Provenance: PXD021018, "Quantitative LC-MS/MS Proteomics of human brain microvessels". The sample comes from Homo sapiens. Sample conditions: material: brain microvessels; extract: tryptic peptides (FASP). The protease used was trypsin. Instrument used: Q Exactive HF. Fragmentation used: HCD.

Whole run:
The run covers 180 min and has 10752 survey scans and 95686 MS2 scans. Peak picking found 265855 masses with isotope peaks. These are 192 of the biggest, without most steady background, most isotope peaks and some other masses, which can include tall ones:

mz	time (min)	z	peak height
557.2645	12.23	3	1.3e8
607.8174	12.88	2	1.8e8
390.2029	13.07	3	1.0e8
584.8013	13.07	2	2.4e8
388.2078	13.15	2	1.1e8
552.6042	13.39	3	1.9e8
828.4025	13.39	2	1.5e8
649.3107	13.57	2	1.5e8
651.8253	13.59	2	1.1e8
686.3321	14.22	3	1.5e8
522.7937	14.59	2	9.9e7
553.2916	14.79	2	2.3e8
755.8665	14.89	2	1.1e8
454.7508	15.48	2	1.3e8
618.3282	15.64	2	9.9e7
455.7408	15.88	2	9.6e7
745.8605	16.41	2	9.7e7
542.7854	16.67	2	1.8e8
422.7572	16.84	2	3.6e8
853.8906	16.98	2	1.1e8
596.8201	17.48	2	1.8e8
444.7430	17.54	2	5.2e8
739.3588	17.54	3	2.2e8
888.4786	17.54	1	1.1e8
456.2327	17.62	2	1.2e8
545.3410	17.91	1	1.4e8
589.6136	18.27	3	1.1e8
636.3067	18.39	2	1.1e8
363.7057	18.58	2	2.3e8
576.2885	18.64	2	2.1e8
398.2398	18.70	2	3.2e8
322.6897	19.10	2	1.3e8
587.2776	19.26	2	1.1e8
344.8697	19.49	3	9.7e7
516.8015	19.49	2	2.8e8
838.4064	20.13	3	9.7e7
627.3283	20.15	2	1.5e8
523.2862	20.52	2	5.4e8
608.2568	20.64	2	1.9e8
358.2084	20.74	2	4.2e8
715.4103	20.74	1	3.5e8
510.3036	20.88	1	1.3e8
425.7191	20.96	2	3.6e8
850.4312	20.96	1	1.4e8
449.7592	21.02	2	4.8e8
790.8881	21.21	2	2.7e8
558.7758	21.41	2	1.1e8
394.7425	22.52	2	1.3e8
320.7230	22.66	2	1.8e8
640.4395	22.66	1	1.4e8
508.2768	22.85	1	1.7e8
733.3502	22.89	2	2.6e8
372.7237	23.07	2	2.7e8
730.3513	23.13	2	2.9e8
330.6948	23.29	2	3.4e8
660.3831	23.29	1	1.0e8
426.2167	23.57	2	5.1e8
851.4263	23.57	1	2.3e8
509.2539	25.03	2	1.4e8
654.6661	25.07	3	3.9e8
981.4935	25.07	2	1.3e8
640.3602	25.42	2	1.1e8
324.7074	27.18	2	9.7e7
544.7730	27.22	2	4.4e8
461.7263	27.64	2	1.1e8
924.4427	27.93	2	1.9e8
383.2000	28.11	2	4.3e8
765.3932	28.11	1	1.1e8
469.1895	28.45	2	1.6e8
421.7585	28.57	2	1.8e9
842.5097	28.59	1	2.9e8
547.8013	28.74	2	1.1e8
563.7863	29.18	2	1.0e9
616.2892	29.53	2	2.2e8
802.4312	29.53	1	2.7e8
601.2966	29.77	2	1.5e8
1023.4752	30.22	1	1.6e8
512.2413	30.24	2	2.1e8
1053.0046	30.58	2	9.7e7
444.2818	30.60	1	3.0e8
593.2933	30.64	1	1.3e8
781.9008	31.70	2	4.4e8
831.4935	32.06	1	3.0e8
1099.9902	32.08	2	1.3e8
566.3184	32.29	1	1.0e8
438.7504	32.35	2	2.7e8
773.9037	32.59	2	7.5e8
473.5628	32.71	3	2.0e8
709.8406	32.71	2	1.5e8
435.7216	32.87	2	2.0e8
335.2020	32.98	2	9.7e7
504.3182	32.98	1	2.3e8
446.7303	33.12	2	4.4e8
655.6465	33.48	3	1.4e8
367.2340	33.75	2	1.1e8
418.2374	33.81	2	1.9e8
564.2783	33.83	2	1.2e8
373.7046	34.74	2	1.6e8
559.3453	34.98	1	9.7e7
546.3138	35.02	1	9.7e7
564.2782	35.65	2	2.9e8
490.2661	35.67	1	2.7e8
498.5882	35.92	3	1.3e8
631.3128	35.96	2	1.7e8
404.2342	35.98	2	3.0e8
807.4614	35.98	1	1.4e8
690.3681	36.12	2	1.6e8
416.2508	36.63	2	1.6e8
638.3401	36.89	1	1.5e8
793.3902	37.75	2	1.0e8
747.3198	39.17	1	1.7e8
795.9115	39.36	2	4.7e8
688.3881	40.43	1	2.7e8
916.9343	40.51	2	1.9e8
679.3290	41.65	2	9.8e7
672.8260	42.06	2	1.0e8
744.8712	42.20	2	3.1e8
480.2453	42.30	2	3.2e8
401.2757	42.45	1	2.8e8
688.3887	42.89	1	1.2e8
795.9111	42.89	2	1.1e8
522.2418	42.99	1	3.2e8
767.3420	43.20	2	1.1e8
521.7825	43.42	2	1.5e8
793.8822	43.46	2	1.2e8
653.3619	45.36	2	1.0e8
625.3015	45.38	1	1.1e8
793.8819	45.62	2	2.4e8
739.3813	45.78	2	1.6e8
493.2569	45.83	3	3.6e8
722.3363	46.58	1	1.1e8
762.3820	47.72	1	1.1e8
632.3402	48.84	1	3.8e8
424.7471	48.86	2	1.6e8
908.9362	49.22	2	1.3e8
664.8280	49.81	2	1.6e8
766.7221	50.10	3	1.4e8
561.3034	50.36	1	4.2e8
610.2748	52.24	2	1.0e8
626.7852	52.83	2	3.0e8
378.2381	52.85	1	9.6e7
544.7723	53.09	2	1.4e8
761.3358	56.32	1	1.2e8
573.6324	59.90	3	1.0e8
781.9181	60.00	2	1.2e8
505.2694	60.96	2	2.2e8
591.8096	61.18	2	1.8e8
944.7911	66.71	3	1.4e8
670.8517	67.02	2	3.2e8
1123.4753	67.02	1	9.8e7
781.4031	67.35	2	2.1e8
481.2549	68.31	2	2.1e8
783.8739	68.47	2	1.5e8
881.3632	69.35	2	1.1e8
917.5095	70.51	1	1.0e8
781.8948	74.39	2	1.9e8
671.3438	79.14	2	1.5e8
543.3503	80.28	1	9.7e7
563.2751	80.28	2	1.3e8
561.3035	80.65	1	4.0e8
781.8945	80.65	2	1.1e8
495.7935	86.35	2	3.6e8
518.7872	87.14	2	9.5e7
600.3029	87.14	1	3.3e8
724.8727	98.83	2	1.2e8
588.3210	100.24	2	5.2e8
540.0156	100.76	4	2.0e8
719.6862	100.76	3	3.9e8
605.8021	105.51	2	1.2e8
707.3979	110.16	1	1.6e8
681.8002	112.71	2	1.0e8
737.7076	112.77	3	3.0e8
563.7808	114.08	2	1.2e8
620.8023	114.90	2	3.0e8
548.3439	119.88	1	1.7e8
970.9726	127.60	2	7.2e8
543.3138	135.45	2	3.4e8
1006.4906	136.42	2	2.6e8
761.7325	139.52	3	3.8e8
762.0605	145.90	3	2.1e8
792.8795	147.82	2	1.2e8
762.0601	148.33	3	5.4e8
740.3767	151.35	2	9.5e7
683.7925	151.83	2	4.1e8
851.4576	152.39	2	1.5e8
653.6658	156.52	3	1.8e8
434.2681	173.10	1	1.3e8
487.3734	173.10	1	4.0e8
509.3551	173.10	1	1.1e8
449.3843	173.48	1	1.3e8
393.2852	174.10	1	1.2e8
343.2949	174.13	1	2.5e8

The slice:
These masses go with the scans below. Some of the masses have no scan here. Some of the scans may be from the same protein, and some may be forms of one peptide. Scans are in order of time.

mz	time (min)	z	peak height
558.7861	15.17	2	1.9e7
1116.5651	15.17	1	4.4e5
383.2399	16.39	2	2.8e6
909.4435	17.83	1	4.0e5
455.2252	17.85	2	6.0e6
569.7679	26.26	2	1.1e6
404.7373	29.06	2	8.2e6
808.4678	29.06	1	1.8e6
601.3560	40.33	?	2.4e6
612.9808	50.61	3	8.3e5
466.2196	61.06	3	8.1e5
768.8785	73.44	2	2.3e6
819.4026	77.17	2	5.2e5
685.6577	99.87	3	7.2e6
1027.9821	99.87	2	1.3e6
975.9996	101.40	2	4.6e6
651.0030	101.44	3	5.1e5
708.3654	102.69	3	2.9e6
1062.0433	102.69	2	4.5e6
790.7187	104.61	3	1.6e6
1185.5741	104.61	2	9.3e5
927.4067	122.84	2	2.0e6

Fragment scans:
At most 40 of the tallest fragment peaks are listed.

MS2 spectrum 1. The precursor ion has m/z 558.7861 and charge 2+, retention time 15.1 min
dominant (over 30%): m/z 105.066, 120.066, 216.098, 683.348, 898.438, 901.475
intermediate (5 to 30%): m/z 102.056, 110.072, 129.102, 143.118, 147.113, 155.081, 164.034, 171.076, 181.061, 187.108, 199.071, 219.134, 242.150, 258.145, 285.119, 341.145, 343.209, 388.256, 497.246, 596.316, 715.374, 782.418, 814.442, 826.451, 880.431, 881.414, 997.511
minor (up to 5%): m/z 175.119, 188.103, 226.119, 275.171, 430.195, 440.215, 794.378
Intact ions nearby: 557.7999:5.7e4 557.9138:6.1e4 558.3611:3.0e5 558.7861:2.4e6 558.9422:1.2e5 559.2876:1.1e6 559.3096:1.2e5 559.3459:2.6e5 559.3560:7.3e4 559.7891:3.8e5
Best hit: SQSVRPGADVT
Match probability: 0.99
Protein: Basement membrane-specific heparan sulfate proteoglycan core protein (HSPG2, P98160)
Interpreted peaks: 120.066 is y1 | 219.134 is y2 | 715.374 is y7 | 814.442 is y8 | 901.475 is y9 | 216.098 is b2 | 898.438 is b9 | 997.511 is b10 | 102.056 is y1-18 | 199.071 is b2-17 | 285.119 is b3-18 | 880.431 is b9-18 | 881.414 is b9-17 | 188.103 is a2 | 155.081 is internal PG | 187.108 is internal SV | 226.119 is internal PGA | 341.145 is internal PGAD | 343.209 is internal SVR | 440.215 is internal PGADV

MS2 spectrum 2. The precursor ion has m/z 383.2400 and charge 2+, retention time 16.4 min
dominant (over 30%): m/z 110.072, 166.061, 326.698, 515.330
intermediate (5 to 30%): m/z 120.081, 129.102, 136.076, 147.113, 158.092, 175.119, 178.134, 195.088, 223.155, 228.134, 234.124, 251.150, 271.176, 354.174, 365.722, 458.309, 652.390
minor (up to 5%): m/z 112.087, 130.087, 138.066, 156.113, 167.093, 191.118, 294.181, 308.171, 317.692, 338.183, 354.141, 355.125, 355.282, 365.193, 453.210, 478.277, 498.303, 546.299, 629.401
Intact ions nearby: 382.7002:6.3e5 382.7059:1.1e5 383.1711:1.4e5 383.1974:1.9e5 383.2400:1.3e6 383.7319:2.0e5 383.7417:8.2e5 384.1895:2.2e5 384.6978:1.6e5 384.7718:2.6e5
Best hit: IHGGILR
Match probability: 0.98
Protein: Basement membrane-specific heparan sulfate proteoglycan core protein (HSPG2, P98160) (or a close relative)
Interpreted peaks: 175.119 is y1 | 458.309 is y4 | 515.330 is y5 | 652.390 is y6 | 326.698 is y6(2+) | 251.150 is b2 | 308.171 is b3 | 365.193 is b4 | 478.277 is b5 | 158.092 is y1-17 | 271.176 is y2-17 | 498.303 is y5-17 | 223.155 is a2 | 167.093 is internal HG-28 | 195.088 is internal HG | 228.134 is internal GGI | 110.072 is H immonium | 112.087 is R-17 immonium

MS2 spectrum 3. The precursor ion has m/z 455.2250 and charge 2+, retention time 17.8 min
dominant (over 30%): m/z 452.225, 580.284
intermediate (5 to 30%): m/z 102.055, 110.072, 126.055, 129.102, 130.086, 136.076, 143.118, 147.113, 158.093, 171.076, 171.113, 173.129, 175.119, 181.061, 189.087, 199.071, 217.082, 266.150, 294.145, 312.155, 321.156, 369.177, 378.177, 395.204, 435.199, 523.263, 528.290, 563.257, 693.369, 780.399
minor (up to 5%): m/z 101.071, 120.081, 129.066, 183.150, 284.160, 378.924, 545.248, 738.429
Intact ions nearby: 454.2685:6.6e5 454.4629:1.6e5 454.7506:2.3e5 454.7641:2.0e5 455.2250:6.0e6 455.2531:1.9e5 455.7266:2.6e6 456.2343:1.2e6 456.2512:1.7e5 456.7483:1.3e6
Best hit: ESLGAGGYR
Match probability: 0.99
Protein: Basement membrane-specific heparan sulfate proteoglycan core protein (HSPG2, P98160)
Interpreted peaks: 175.119 is y1 | 395.204 is y3 | 452.225 is y4 | 523.263 is y5 | 580.284 is y6 | 693.369 is y7 | 780.399 is y8 | 217.082 is b2 | 158.093 is y1-17 | 321.156 is y2-17 | 378.177 is y3-17 | 435.199 is y4-17 | 563.257 is y6-17 | 199.071 is b2-18 | 312.155 is b3-18 | 369.177 is b4-18 | 102.055 is a1 | 189.087 is a2 | 101.071 is internal GA-28 | 129.066 is internal GA | 143.118 is internal LG-28 | 171.113 is internal LG | 136.076 is Y immonium

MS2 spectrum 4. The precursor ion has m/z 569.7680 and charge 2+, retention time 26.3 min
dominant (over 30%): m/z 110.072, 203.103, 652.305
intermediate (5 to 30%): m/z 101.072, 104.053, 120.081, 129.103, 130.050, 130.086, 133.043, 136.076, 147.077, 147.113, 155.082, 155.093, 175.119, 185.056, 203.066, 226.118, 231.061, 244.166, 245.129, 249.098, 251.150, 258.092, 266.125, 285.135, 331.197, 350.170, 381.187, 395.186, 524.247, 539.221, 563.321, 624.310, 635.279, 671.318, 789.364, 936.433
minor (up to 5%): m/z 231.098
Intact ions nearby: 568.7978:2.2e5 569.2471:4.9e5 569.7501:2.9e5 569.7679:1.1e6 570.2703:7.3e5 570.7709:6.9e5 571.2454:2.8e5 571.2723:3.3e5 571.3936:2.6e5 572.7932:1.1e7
Best hit: HQGSELHFPS
Match probability: 0.98
Protein: Basement membrane-specific heparan sulfate proteoglycan core protein (HSPG2, P98160)
Interpreted peaks: 203.103 is y2 | 350.170 is y3 | 266.125 is b2 | 539.221 is b5 | 652.305 is b6 | 789.364 is b7 | 395.186 is b7(2+) | 936.433 is b8 | 249.098 is b2-17 | 635.279 is b6-17 | 624.310 is a6 | 245.129 is internal FP | 251.150 is internal LH | 285.135 is internal HF | 101.072 is Q immonium | 110.072 is H immonium | 120.081 is F immonium

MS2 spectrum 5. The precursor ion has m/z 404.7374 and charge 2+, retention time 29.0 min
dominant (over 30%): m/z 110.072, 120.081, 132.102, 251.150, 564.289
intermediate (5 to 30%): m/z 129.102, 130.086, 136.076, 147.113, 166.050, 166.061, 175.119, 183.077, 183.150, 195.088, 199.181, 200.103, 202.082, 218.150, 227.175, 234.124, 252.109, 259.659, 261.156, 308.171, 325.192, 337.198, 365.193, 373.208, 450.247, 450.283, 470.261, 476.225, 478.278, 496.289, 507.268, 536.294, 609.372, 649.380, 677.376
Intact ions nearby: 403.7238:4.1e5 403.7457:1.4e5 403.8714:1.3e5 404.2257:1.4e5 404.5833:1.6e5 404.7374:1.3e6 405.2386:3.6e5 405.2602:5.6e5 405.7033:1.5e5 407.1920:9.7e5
Best hit: AQIHGGIL
Match probability: 0.99
Protein: Basement membrane-specific heparan sulfate proteoglycan core protein (HSPG2, P98160)
Interpreted peaks: 132.102 is y1 | 496.289 is y5 | 609.372 is y6 | 200.103 is b2 | 450.247 is b4 | 507.268 is b5 | 564.289 is b6 | 677.376 is b7 | 227.175 is y2-18 | 183.077 is b2-17 | 536.294 is a6 | 649.380 is a7 | 252.109 is internal HGG | 308.171 is internal IHG | 365.193 is internal IHGG | 110.072 is H immonium

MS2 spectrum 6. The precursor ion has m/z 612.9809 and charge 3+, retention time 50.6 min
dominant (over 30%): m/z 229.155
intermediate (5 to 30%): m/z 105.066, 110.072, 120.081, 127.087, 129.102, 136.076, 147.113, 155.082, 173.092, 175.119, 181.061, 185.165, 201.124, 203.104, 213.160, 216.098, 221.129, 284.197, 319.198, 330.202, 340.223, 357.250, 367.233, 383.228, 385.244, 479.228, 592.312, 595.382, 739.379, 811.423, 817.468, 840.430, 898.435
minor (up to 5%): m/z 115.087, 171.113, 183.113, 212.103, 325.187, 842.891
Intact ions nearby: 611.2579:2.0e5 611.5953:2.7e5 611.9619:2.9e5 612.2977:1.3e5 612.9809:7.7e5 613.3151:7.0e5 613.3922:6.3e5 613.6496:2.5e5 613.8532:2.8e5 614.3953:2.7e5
Relative to scan 1, this peptide measures about 720.36 Da heavier. The peaks in common include scan 1's b2 and b9. Moved by the same mass: scan 1's y1 to 840.430 (y7 here).
Best hit: SQSVRPGADVTFIC(+57.02)TAK
Match probability: 0.99
Protein: Basement membrane-specific heparan sulfate proteoglycan core protein (HSPG2, P98160)
Interpreted peaks: 147.113 is y1 | 319.198 is y3 | 479.228 is y4 | 592.312 is y5 | 739.379 is y6 | 840.430 is y7 | 811.423 is y15(2+) | 216.098 is b2 | 898.435 is b9 | 129.102 is y1-18 | 201.124 is y2-17 | 120.081 is F immonium

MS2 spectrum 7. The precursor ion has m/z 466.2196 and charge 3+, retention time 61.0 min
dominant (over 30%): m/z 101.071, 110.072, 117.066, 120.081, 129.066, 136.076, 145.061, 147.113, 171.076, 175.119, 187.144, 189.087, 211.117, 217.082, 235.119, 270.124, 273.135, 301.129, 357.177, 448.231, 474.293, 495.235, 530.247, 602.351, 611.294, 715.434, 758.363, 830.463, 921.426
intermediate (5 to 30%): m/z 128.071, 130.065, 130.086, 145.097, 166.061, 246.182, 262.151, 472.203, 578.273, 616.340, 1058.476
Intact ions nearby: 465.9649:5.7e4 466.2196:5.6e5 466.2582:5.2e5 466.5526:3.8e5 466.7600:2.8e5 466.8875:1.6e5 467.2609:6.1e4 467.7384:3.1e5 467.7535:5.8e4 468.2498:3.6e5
Best hit: GSPPHYFYWSR
Match probability: 0.99
Protein: Basement membrane-specific heparan sulfate proteoglycan core protein (HSPG2, P98160)
Interpreted peaks: 175.119 is y1 | 262.151 is y2 | 448.231 is y3 | 611.294 is y4 | 758.363 is y5 | 921.426 is y6 | 1058.476 is y7 | 578.273 is y8(2+) | 145.061 is b2 | 117.066 is a2 | 495.235 is internal PPHY | 110.072 is H immonium | 120.081 is F immonium | 136.076 is Y immonium

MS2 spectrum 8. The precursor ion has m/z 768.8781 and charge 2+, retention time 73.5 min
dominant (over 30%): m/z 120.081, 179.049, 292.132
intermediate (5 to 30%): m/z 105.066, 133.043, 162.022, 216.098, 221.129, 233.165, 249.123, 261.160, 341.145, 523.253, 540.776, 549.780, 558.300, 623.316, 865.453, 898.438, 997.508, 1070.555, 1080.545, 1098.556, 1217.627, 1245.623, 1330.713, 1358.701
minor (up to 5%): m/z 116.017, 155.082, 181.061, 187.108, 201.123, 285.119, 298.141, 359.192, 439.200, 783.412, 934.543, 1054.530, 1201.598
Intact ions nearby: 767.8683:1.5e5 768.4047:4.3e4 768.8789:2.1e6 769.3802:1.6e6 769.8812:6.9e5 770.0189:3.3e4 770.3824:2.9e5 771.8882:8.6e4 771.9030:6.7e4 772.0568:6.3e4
Against scan 6, the neutral mass is about 300.18 Da lighter. The peaks in common include that scan's b2 and b9. Shifted by that mass: that scan's y4 to 179.049 (y1 here), y5 to 292.132 (y2 here), y6 to 439.200 (y3 here).
Best hit: SQSVRPGADVTFIC(+57.02)
Match probability: 0.99
Protein: Basement membrane-specific heparan sulfate proteoglycan core protein (HSPG2, P98160)
Interpreted peaks: 179.049 is y1 | 292.132 is y2 | 439.200 is y3 | 216.098 is b2 | 558.300 is b5 | 783.412 is b8 | 898.438 is b9 | 997.508 is b10 | 1098.556 is b11 | 549.780 is b11(2+) | 1245.623 is b12 | 623.316 is b12(2+) | 1358.701 is b13 | 285.119 is b3-18 | 1080.545 is b11-18 | 540.776 is b11-18(2+) | 1070.555 is a11 | 1217.627 is a12 | 1330.713 is a13 | 155.082 is internal PG | 187.108 is internal SV | 201.123 is internal VT | 221.129 is internal TF-28 | 233.165 is internal FI-28 | 249.123 is internal TF | 261.160 is internal FI | 341.145 is internal PGAD | 120.081 is F immonium | 133.043 is C(cam) immonium

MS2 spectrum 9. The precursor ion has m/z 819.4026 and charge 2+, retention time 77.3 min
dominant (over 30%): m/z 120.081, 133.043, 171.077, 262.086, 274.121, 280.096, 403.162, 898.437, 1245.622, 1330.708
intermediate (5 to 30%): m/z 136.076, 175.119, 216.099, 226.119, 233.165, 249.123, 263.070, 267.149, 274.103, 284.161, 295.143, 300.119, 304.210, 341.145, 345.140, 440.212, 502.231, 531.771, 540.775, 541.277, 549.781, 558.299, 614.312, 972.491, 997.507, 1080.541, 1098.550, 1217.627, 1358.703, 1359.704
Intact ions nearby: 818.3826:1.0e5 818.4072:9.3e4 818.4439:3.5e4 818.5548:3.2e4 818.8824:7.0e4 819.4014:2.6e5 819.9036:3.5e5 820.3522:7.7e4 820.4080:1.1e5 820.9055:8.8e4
Against scan 8, this peptide measures about 101.05 Da heavier. Shared peaks include scan 8's b2, b5, b9, b10, b11, b11(2+), b12 and b13. Moved by the same mass: scan 8's y1 to 280.096 (y2 here).
Best hit: SQSVRPGADVTFIC(+57.02)T
Match probability: 0.99
Protein: Basement membrane-specific heparan sulfate proteoglycan core protein (HSPG2, P98160)
Interpreted peaks: 280.096 is y2 | 216.099 is b2 | 558.299 is b5 | 898.437 is b9 | 997.507 is b10 | 1098.550 is b11 | 549.781 is b11(2+) | 1245.622 is b12 | 1358.703 is b13 | 262.086 is y2-18 | 541.277 is b5-17 | 1080.541 is b11-18 | 540.775 is b11-18(2+) | 614.312 is b12-18(2+) | 1217.627 is a12 | 1330.708 is a13 | 226.119 is internal PGA | 249.123 is internal TF | 274.121 is internal IC(+57.02) | 341.145 is internal PGAD | 440.212 is internal PGADV | 120.081 is F immonium | 133.043 is C(cam) immonium | 1359.704 is b13 M+1

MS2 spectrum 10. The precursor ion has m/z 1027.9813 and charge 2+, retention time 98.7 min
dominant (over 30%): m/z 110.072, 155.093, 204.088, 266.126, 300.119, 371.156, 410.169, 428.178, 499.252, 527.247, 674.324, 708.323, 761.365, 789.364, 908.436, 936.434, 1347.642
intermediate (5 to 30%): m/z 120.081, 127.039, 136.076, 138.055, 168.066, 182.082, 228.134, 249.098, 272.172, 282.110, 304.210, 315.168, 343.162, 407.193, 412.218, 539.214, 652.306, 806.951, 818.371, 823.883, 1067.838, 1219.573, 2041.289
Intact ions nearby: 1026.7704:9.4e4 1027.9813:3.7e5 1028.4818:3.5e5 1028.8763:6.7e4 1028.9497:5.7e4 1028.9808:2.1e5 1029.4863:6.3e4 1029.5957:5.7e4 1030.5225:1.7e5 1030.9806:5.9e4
Compared with scan 4, this peptide measures about 916.43 Da heavier. Recurring here: that scan's b2, b6, b7 and b8.
Best hit: HQGSELHFPSVQPSDAGVY
Match probability: 0.99
Protein: Basement membrane-specific heparan sulfate proteoglycan core protein (HSPG2, P98160)
Interpreted peaks: 182.082 is y1 | 708.323 is y7 | 266.126 is b2 | 652.306 is b6 | 789.364 is b7 | 936.434 is b8 | 1347.642 is b12 | 674.324 is b12(2+) | 823.883 is b15(2+) | 818.371 is y8-18 | 249.098 is b2-17 | 761.365 is a7 | 908.436 is a8 | 228.134 is internal VQ | 282.110 is internal PSD-18 | 300.119 is internal PSD | 315.168 is internal SVQ | 343.162 is internal DAGV | 371.156 is internal PSDA | 412.218 is internal PSVQ | 428.178 is internal QPSD | 527.247 is internal PSDAGV | 110.072 is H immonium | 120.081 is F immonium | 136.076 is Y immonium

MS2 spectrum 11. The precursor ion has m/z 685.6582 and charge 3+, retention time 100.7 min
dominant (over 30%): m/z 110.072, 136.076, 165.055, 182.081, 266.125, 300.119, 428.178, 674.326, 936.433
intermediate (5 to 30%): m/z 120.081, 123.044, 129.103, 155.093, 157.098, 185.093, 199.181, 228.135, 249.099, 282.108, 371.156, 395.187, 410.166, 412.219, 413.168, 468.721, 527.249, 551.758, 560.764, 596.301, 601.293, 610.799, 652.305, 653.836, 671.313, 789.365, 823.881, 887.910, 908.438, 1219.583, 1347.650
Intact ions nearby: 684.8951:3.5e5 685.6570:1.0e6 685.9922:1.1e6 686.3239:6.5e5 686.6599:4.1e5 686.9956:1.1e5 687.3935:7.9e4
The same neutral mass as scan 10, in a different charge state, but 2 min later. Shared peaks include that scan's b2, b6, b7, b8, b12, b12(2+), b15(2+) and y1.
Best hit: HQGSELHFPSVQPSDAGVY
Match probability: 0.99
Protein: Basement membrane-specific heparan sulfate proteoglycan core protein (HSPG2, P98160)
Interpreted peaks: 182.081 is y1 | 266.125 is b2 | 652.305 is b6 | 789.365 is b7 | 395.187 is b7(2+) | 936.433 is b8 | 468.721 is b8(2+) | 560.764 is b10(2+) | 1219.583 is b11 | 1347.650 is b12 | 674.326 is b12(2+) | 823.881 is b15(2+) | 887.910 is b17(2+) | 249.099 is b2-17 | 551.758 is b10-18(2+) | 601.293 is b11-18(2+) | 908.438 is a8 | 129.103 is internal GV-28 | 157.098 is internal GV | 185.093 is internal PS | 228.135 is internal VQ | 282.108 is internal PSD-18 | 300.119 is internal PSD | 371.156 is internal PSDA | 412.219 is internal PSVQ | 428.178 is internal QPSD | 527.249 is internal PSDAGV | 596.301 is internal PSVQPS | 110.072 is H immonium | 120.081 is F immonium | 136.076 is Y immonium

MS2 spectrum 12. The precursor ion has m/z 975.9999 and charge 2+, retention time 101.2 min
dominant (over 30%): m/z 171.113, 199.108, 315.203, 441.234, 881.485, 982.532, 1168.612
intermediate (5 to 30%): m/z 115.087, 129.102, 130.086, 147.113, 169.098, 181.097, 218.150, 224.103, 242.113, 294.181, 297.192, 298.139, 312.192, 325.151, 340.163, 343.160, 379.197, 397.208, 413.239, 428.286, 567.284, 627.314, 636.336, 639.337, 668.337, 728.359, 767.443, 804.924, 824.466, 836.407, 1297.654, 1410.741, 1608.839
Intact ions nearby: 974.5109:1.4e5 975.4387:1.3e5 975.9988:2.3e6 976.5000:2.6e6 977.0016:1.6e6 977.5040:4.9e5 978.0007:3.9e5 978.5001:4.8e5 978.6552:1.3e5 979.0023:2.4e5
Best hit: GSPTPTLEWTGGPGGQLPAK
Match probability: 0.99
Protein: Basement membrane-specific heparan sulfate proteoglycan core protein (HSPG2, P98160)
Interpreted peaks: 147.113 is y1 | 218.150 is y2 | 315.203 is y3 | 428.286 is y4 | 767.443 is y8 | 824.466 is y9 | 881.485 is y10 | 982.532 is y11 | 1168.612 is y12 | 1297.654 is y13 | 1410.741 is y14 | 1608.839 is y16 | 804.924 is y16(2+) | 242.113 is b3 | 343.160 is b4 | 129.102 is y1-18 | 130.086 is y1-17 | 297.192 is y3-18 | 224.103 is b3-18 | 325.151 is b4-18 | 636.336 is b7-18 | 169.098 is internal PA | 171.113 is internal PT-28 | 181.097 is internal PT-18 | 199.108 is internal PT | 294.181 is internal PTL-18 | 312.192 is internal PTL | 340.163 is internal PGGQ | 397.208 is internal PTPT | 413.239 is internal TPTL | 441.234 is internal PTLE | 627.314 is internal PTLEW | 639.337 is internal PTPTLE | 728.359 is internal PTLEWT

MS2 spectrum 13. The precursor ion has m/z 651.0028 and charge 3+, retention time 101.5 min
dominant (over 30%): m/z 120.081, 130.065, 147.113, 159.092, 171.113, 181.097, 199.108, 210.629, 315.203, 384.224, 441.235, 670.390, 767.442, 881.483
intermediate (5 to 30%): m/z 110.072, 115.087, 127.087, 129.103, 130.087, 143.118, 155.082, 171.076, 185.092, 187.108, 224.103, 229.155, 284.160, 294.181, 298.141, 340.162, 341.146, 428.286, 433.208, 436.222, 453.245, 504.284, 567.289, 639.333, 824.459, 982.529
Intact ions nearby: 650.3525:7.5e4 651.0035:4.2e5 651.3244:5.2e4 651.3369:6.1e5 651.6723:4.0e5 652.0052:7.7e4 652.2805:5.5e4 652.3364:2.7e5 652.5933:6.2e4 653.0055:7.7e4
Same neutral mass as scan 12, in a different charge state and at about the same time. The peaks in common include that scan's y1, y3, y4, y8, y9, y10 and y11.
Best hit: GSPTPTLEWTGGPGGQLPAK
Match probability: 0.90
Protein: Basement membrane-specific heparan sulfate proteoglycan core protein (HSPG2, P98160)
Interpreted peaks: 147.113 is y1 | 315.203 is y3 | 428.286 is y4 | 670.390 is y7 | 767.442 is y8 | 384.224 is y8(2+) | 824.459 is y9 | 881.483 is y10 | 982.529 is y11 | 129.103 is y1-18 | 130.087 is y1-17 | 224.103 is b3-18 | 127.087 is internal GP-28 | 155.082 is internal GP | 171.113 is internal PT-28 | 181.097 is internal PT-18 | 185.092 is internal SP | 199.108 is internal PT | 340.162 is internal PGGQ | 441.235 is internal PTLE | 453.245 is internal PGGQL | 639.333 is internal PTPTLE | 159.092 is W immonium

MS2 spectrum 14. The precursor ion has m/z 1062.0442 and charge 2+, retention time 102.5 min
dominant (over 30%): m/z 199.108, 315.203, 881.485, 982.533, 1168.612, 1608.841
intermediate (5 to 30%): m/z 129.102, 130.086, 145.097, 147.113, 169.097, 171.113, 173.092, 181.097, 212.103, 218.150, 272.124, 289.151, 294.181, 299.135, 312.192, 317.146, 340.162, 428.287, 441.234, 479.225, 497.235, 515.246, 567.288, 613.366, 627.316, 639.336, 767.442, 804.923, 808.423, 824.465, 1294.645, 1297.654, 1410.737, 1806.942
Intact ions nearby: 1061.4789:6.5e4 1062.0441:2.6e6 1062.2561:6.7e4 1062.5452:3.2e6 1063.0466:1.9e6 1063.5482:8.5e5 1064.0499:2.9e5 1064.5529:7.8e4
Against scan 13, the neutral mass is about 172.09 Da heavier. The peaks in common include that scan's y1, y3, y4, y8, y9, y10 and y11.
Best hit: ATGSPTPTLEWTGGPGGQLPAK
Match probability: 0.99
Protein: Basement membrane-specific heparan sulfate proteoglycan core protein (HSPG2, P98160)
Interpreted peaks: 147.113 is y1 | 218.150 is y2 | 315.203 is y3 | 428.287 is y4 | 613.366 is y6 | 767.442 is y8 | 824.465 is y9 | 881.485 is y10 | 982.533 is y11 | 1168.612 is y12 | 1297.654 is y13 | 1410.737 is y14 | 1608.841 is y16 | 804.923 is y16(2+) | 1806.942 is y18 | 173.092 is b2 | 317.146 is b4 | 515.246 is b6 | 129.102 is y1-18 | 130.086 is y1-17 | 212.103 is b3-18 | 299.135 is b4-18 | 497.235 is b6-18 | 808.423 is b9-18 | 145.097 is a2 | 289.151 is a4 | 169.097 is internal PA | 171.113 is internal PT-28 | 181.097 is internal PT-18 | 199.108 is internal PT | 294.181 is internal PTL-18 | 312.192 is internal PTL | 340.162 is internal PGGQ | 441.234 is internal PTLE | 627.316 is internal PTLEW | 639.336 is internal PTPTLE

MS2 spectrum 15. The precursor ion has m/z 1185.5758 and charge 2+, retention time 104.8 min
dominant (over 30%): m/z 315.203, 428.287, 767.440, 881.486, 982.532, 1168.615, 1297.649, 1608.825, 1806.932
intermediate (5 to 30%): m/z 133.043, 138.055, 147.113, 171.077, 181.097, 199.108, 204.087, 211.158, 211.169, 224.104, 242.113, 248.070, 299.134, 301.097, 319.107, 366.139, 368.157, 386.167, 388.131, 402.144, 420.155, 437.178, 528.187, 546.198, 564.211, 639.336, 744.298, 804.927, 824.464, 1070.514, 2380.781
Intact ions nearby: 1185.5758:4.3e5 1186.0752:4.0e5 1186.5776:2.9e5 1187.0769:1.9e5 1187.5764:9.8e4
Against scan 14, the neutral mass is about 247.06 Da heavier. Recurring here: scan 14's y9, y10, y11, y12, y13, y16, y16(2+) and y18. Moved by the same mass: scan 14's b2 to 420.155 (b4 here), b4 to 564.211 (b6 here).
Best hit: C(+57.02)SATGSPTPTLEWTGGPGGQLPAK
Match probability: 0.99
Protein: Basement membrane-specific heparan sulfate proteoglycan core protein (HSPG2, P98160)
Interpreted peaks: 147.113 is y1 | 315.203 is y3 | 428.287 is y4 | 767.440 is y8 | 824.464 is y9 | 881.486 is y10 | 982.532 is y11 | 1168.615 is y12 | 1297.649 is y13 | 1608.825 is y16 | 804.927 is y16(2+) | 1806.932 is y18 | 248.070 is b2 | 319.107 is b3 | 420.155 is b4 | 564.211 is b6 | 301.097 is b3-18 | 402.144 is b4-18 | 546.198 is b6-18 | 744.298 is b8-18 | 133.043 is a1 | 181.097 is internal PT-18 | 199.108 is internal PT | 224.104 is internal GSP-18 | 242.113 is internal GSP | 639.336 is internal PTPTLE

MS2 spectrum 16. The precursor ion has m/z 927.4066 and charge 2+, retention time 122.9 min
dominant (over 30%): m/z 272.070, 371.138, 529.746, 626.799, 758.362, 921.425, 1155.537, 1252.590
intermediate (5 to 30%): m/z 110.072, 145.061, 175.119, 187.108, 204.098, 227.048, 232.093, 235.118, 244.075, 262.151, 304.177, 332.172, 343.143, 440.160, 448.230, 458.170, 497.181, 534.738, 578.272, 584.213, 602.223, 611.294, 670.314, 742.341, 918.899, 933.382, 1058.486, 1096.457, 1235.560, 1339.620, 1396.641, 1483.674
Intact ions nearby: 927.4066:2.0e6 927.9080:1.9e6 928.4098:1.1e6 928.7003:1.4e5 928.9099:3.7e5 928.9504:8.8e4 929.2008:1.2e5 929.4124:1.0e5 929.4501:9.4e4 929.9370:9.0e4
Relative to scan 7, the neutral mass is about 457.16 Da heavier. The peaks in common include scan 7's y1, y2, y3, y4, y5, y6, y7 and y8(2+). Shifted by that mass: that scan's b2 to 602.223 (b6 here).
Best hit: C(+57.02)Q(-17.03)VSGSPPHYFYWSR
Match probability: 0.75
Protein: Basement membrane-specific heparan sulfate proteoglycan core protein (HSPG2, P98160), if the peptide is right
Interpreted peaks: 175.119 is y1 | 262.151 is y2 | 448.230 is y3 | 611.294 is y4 | 758.362 is y5 | 921.425 is y6 | 1058.486 is y7 | 529.746 is y7(2+) | 1155.537 is y8 | 578.272 is y8(2+) | 1252.590 is y9 | 626.799 is y9(2+) | 1339.620 is y10 | 670.314 is y10(2+) | 1396.641 is y11 | 1483.674 is y12 | 742.341 is y12(2+) | 272.070 is b2 | 371.138 is b3 | 458.170 is b4 | 602.223 is b6 | 933.382 is b9 | 1096.457 is b10 | 1235.560 is y9-17 | 440.160 is b4-18 | 497.181 is b5-18 | 584.213 is b6-18 | 244.075 is a2 | 343.143 is a3 | 918.899 is p-17(2+) | 145.061 is internal SG | 187.108 is internal VS | 232.093 is internal SGS | 235.118 is internal PH | 332.172 is internal PPH | 110.072 is H immonium

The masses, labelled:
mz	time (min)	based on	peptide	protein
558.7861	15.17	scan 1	SQSVRPGADVT	HSPG2
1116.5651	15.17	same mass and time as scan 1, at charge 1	SQSVRPGADVT	HSPG2
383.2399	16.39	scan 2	IHGGILR	HSPG2 (or a close relative)
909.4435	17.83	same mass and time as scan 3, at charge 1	ESLGAGGYR	HSPG2
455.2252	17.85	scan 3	ESLGAGGYR	HSPG2
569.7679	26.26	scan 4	HQGSELHFPS	HSPG2
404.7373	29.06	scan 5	AQIHGGIL	HSPG2
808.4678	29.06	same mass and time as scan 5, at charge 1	AQIHGGIL	HSPG2
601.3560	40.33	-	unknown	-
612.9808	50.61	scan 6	SQSVRPGADVTFIC(+57.02)TAK	HSPG2
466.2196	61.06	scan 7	GSPPHYFYWSR	HSPG2
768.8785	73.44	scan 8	SQSVRPGADVTFIC(+57.02)	HSPG2
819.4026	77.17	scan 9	SQSVRPGADVTFIC(+57.02)T	HSPG2
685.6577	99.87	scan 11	HQGSELHFPSVQPSDAGVY	HSPG2
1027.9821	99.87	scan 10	HQGSELHFPSVQPSDAGVY	HSPG2
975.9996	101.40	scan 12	GSPTPTLEWTGGPGGQLPAK	HSPG2
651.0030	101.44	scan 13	GSPTPTLEWTGGPGGQLPAK	HSPG2
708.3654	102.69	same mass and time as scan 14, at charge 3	ATGSPTPTLEWTGGPGGQLPAK	HSPG2
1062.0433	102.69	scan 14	ATGSPTPTLEWTGGPGGQLPAK	HSPG2
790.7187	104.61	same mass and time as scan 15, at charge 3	C(+57.02)SATGSPTPTLEWTGGPGGQLPAK	HSPG2
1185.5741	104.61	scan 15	C(+57.02)SATGSPTPTLEWTGGPGGQLPAK	HSPG2
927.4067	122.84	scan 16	C(+57.02)Q(-17.03)VSGSPPHYFYWSR (uncertain)	HSPG2, if the peptide is right

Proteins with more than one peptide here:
- Scans 1, 2, 3, 4, 5, 6, 7, 8, 9, 10, 11, 12, 13, 14 and 15: 13 peptides of Basement membrane-specific heparan sulfate proteoglycan core protein (HSPG2, P98160). These scans cover residues 1629-1637, 1702-1712, 1726-1744, 1780-1796 and 1887-1919 of its 4391 residues. 1 of the peptides could also come from a close relative. Scan 16 may belong here too.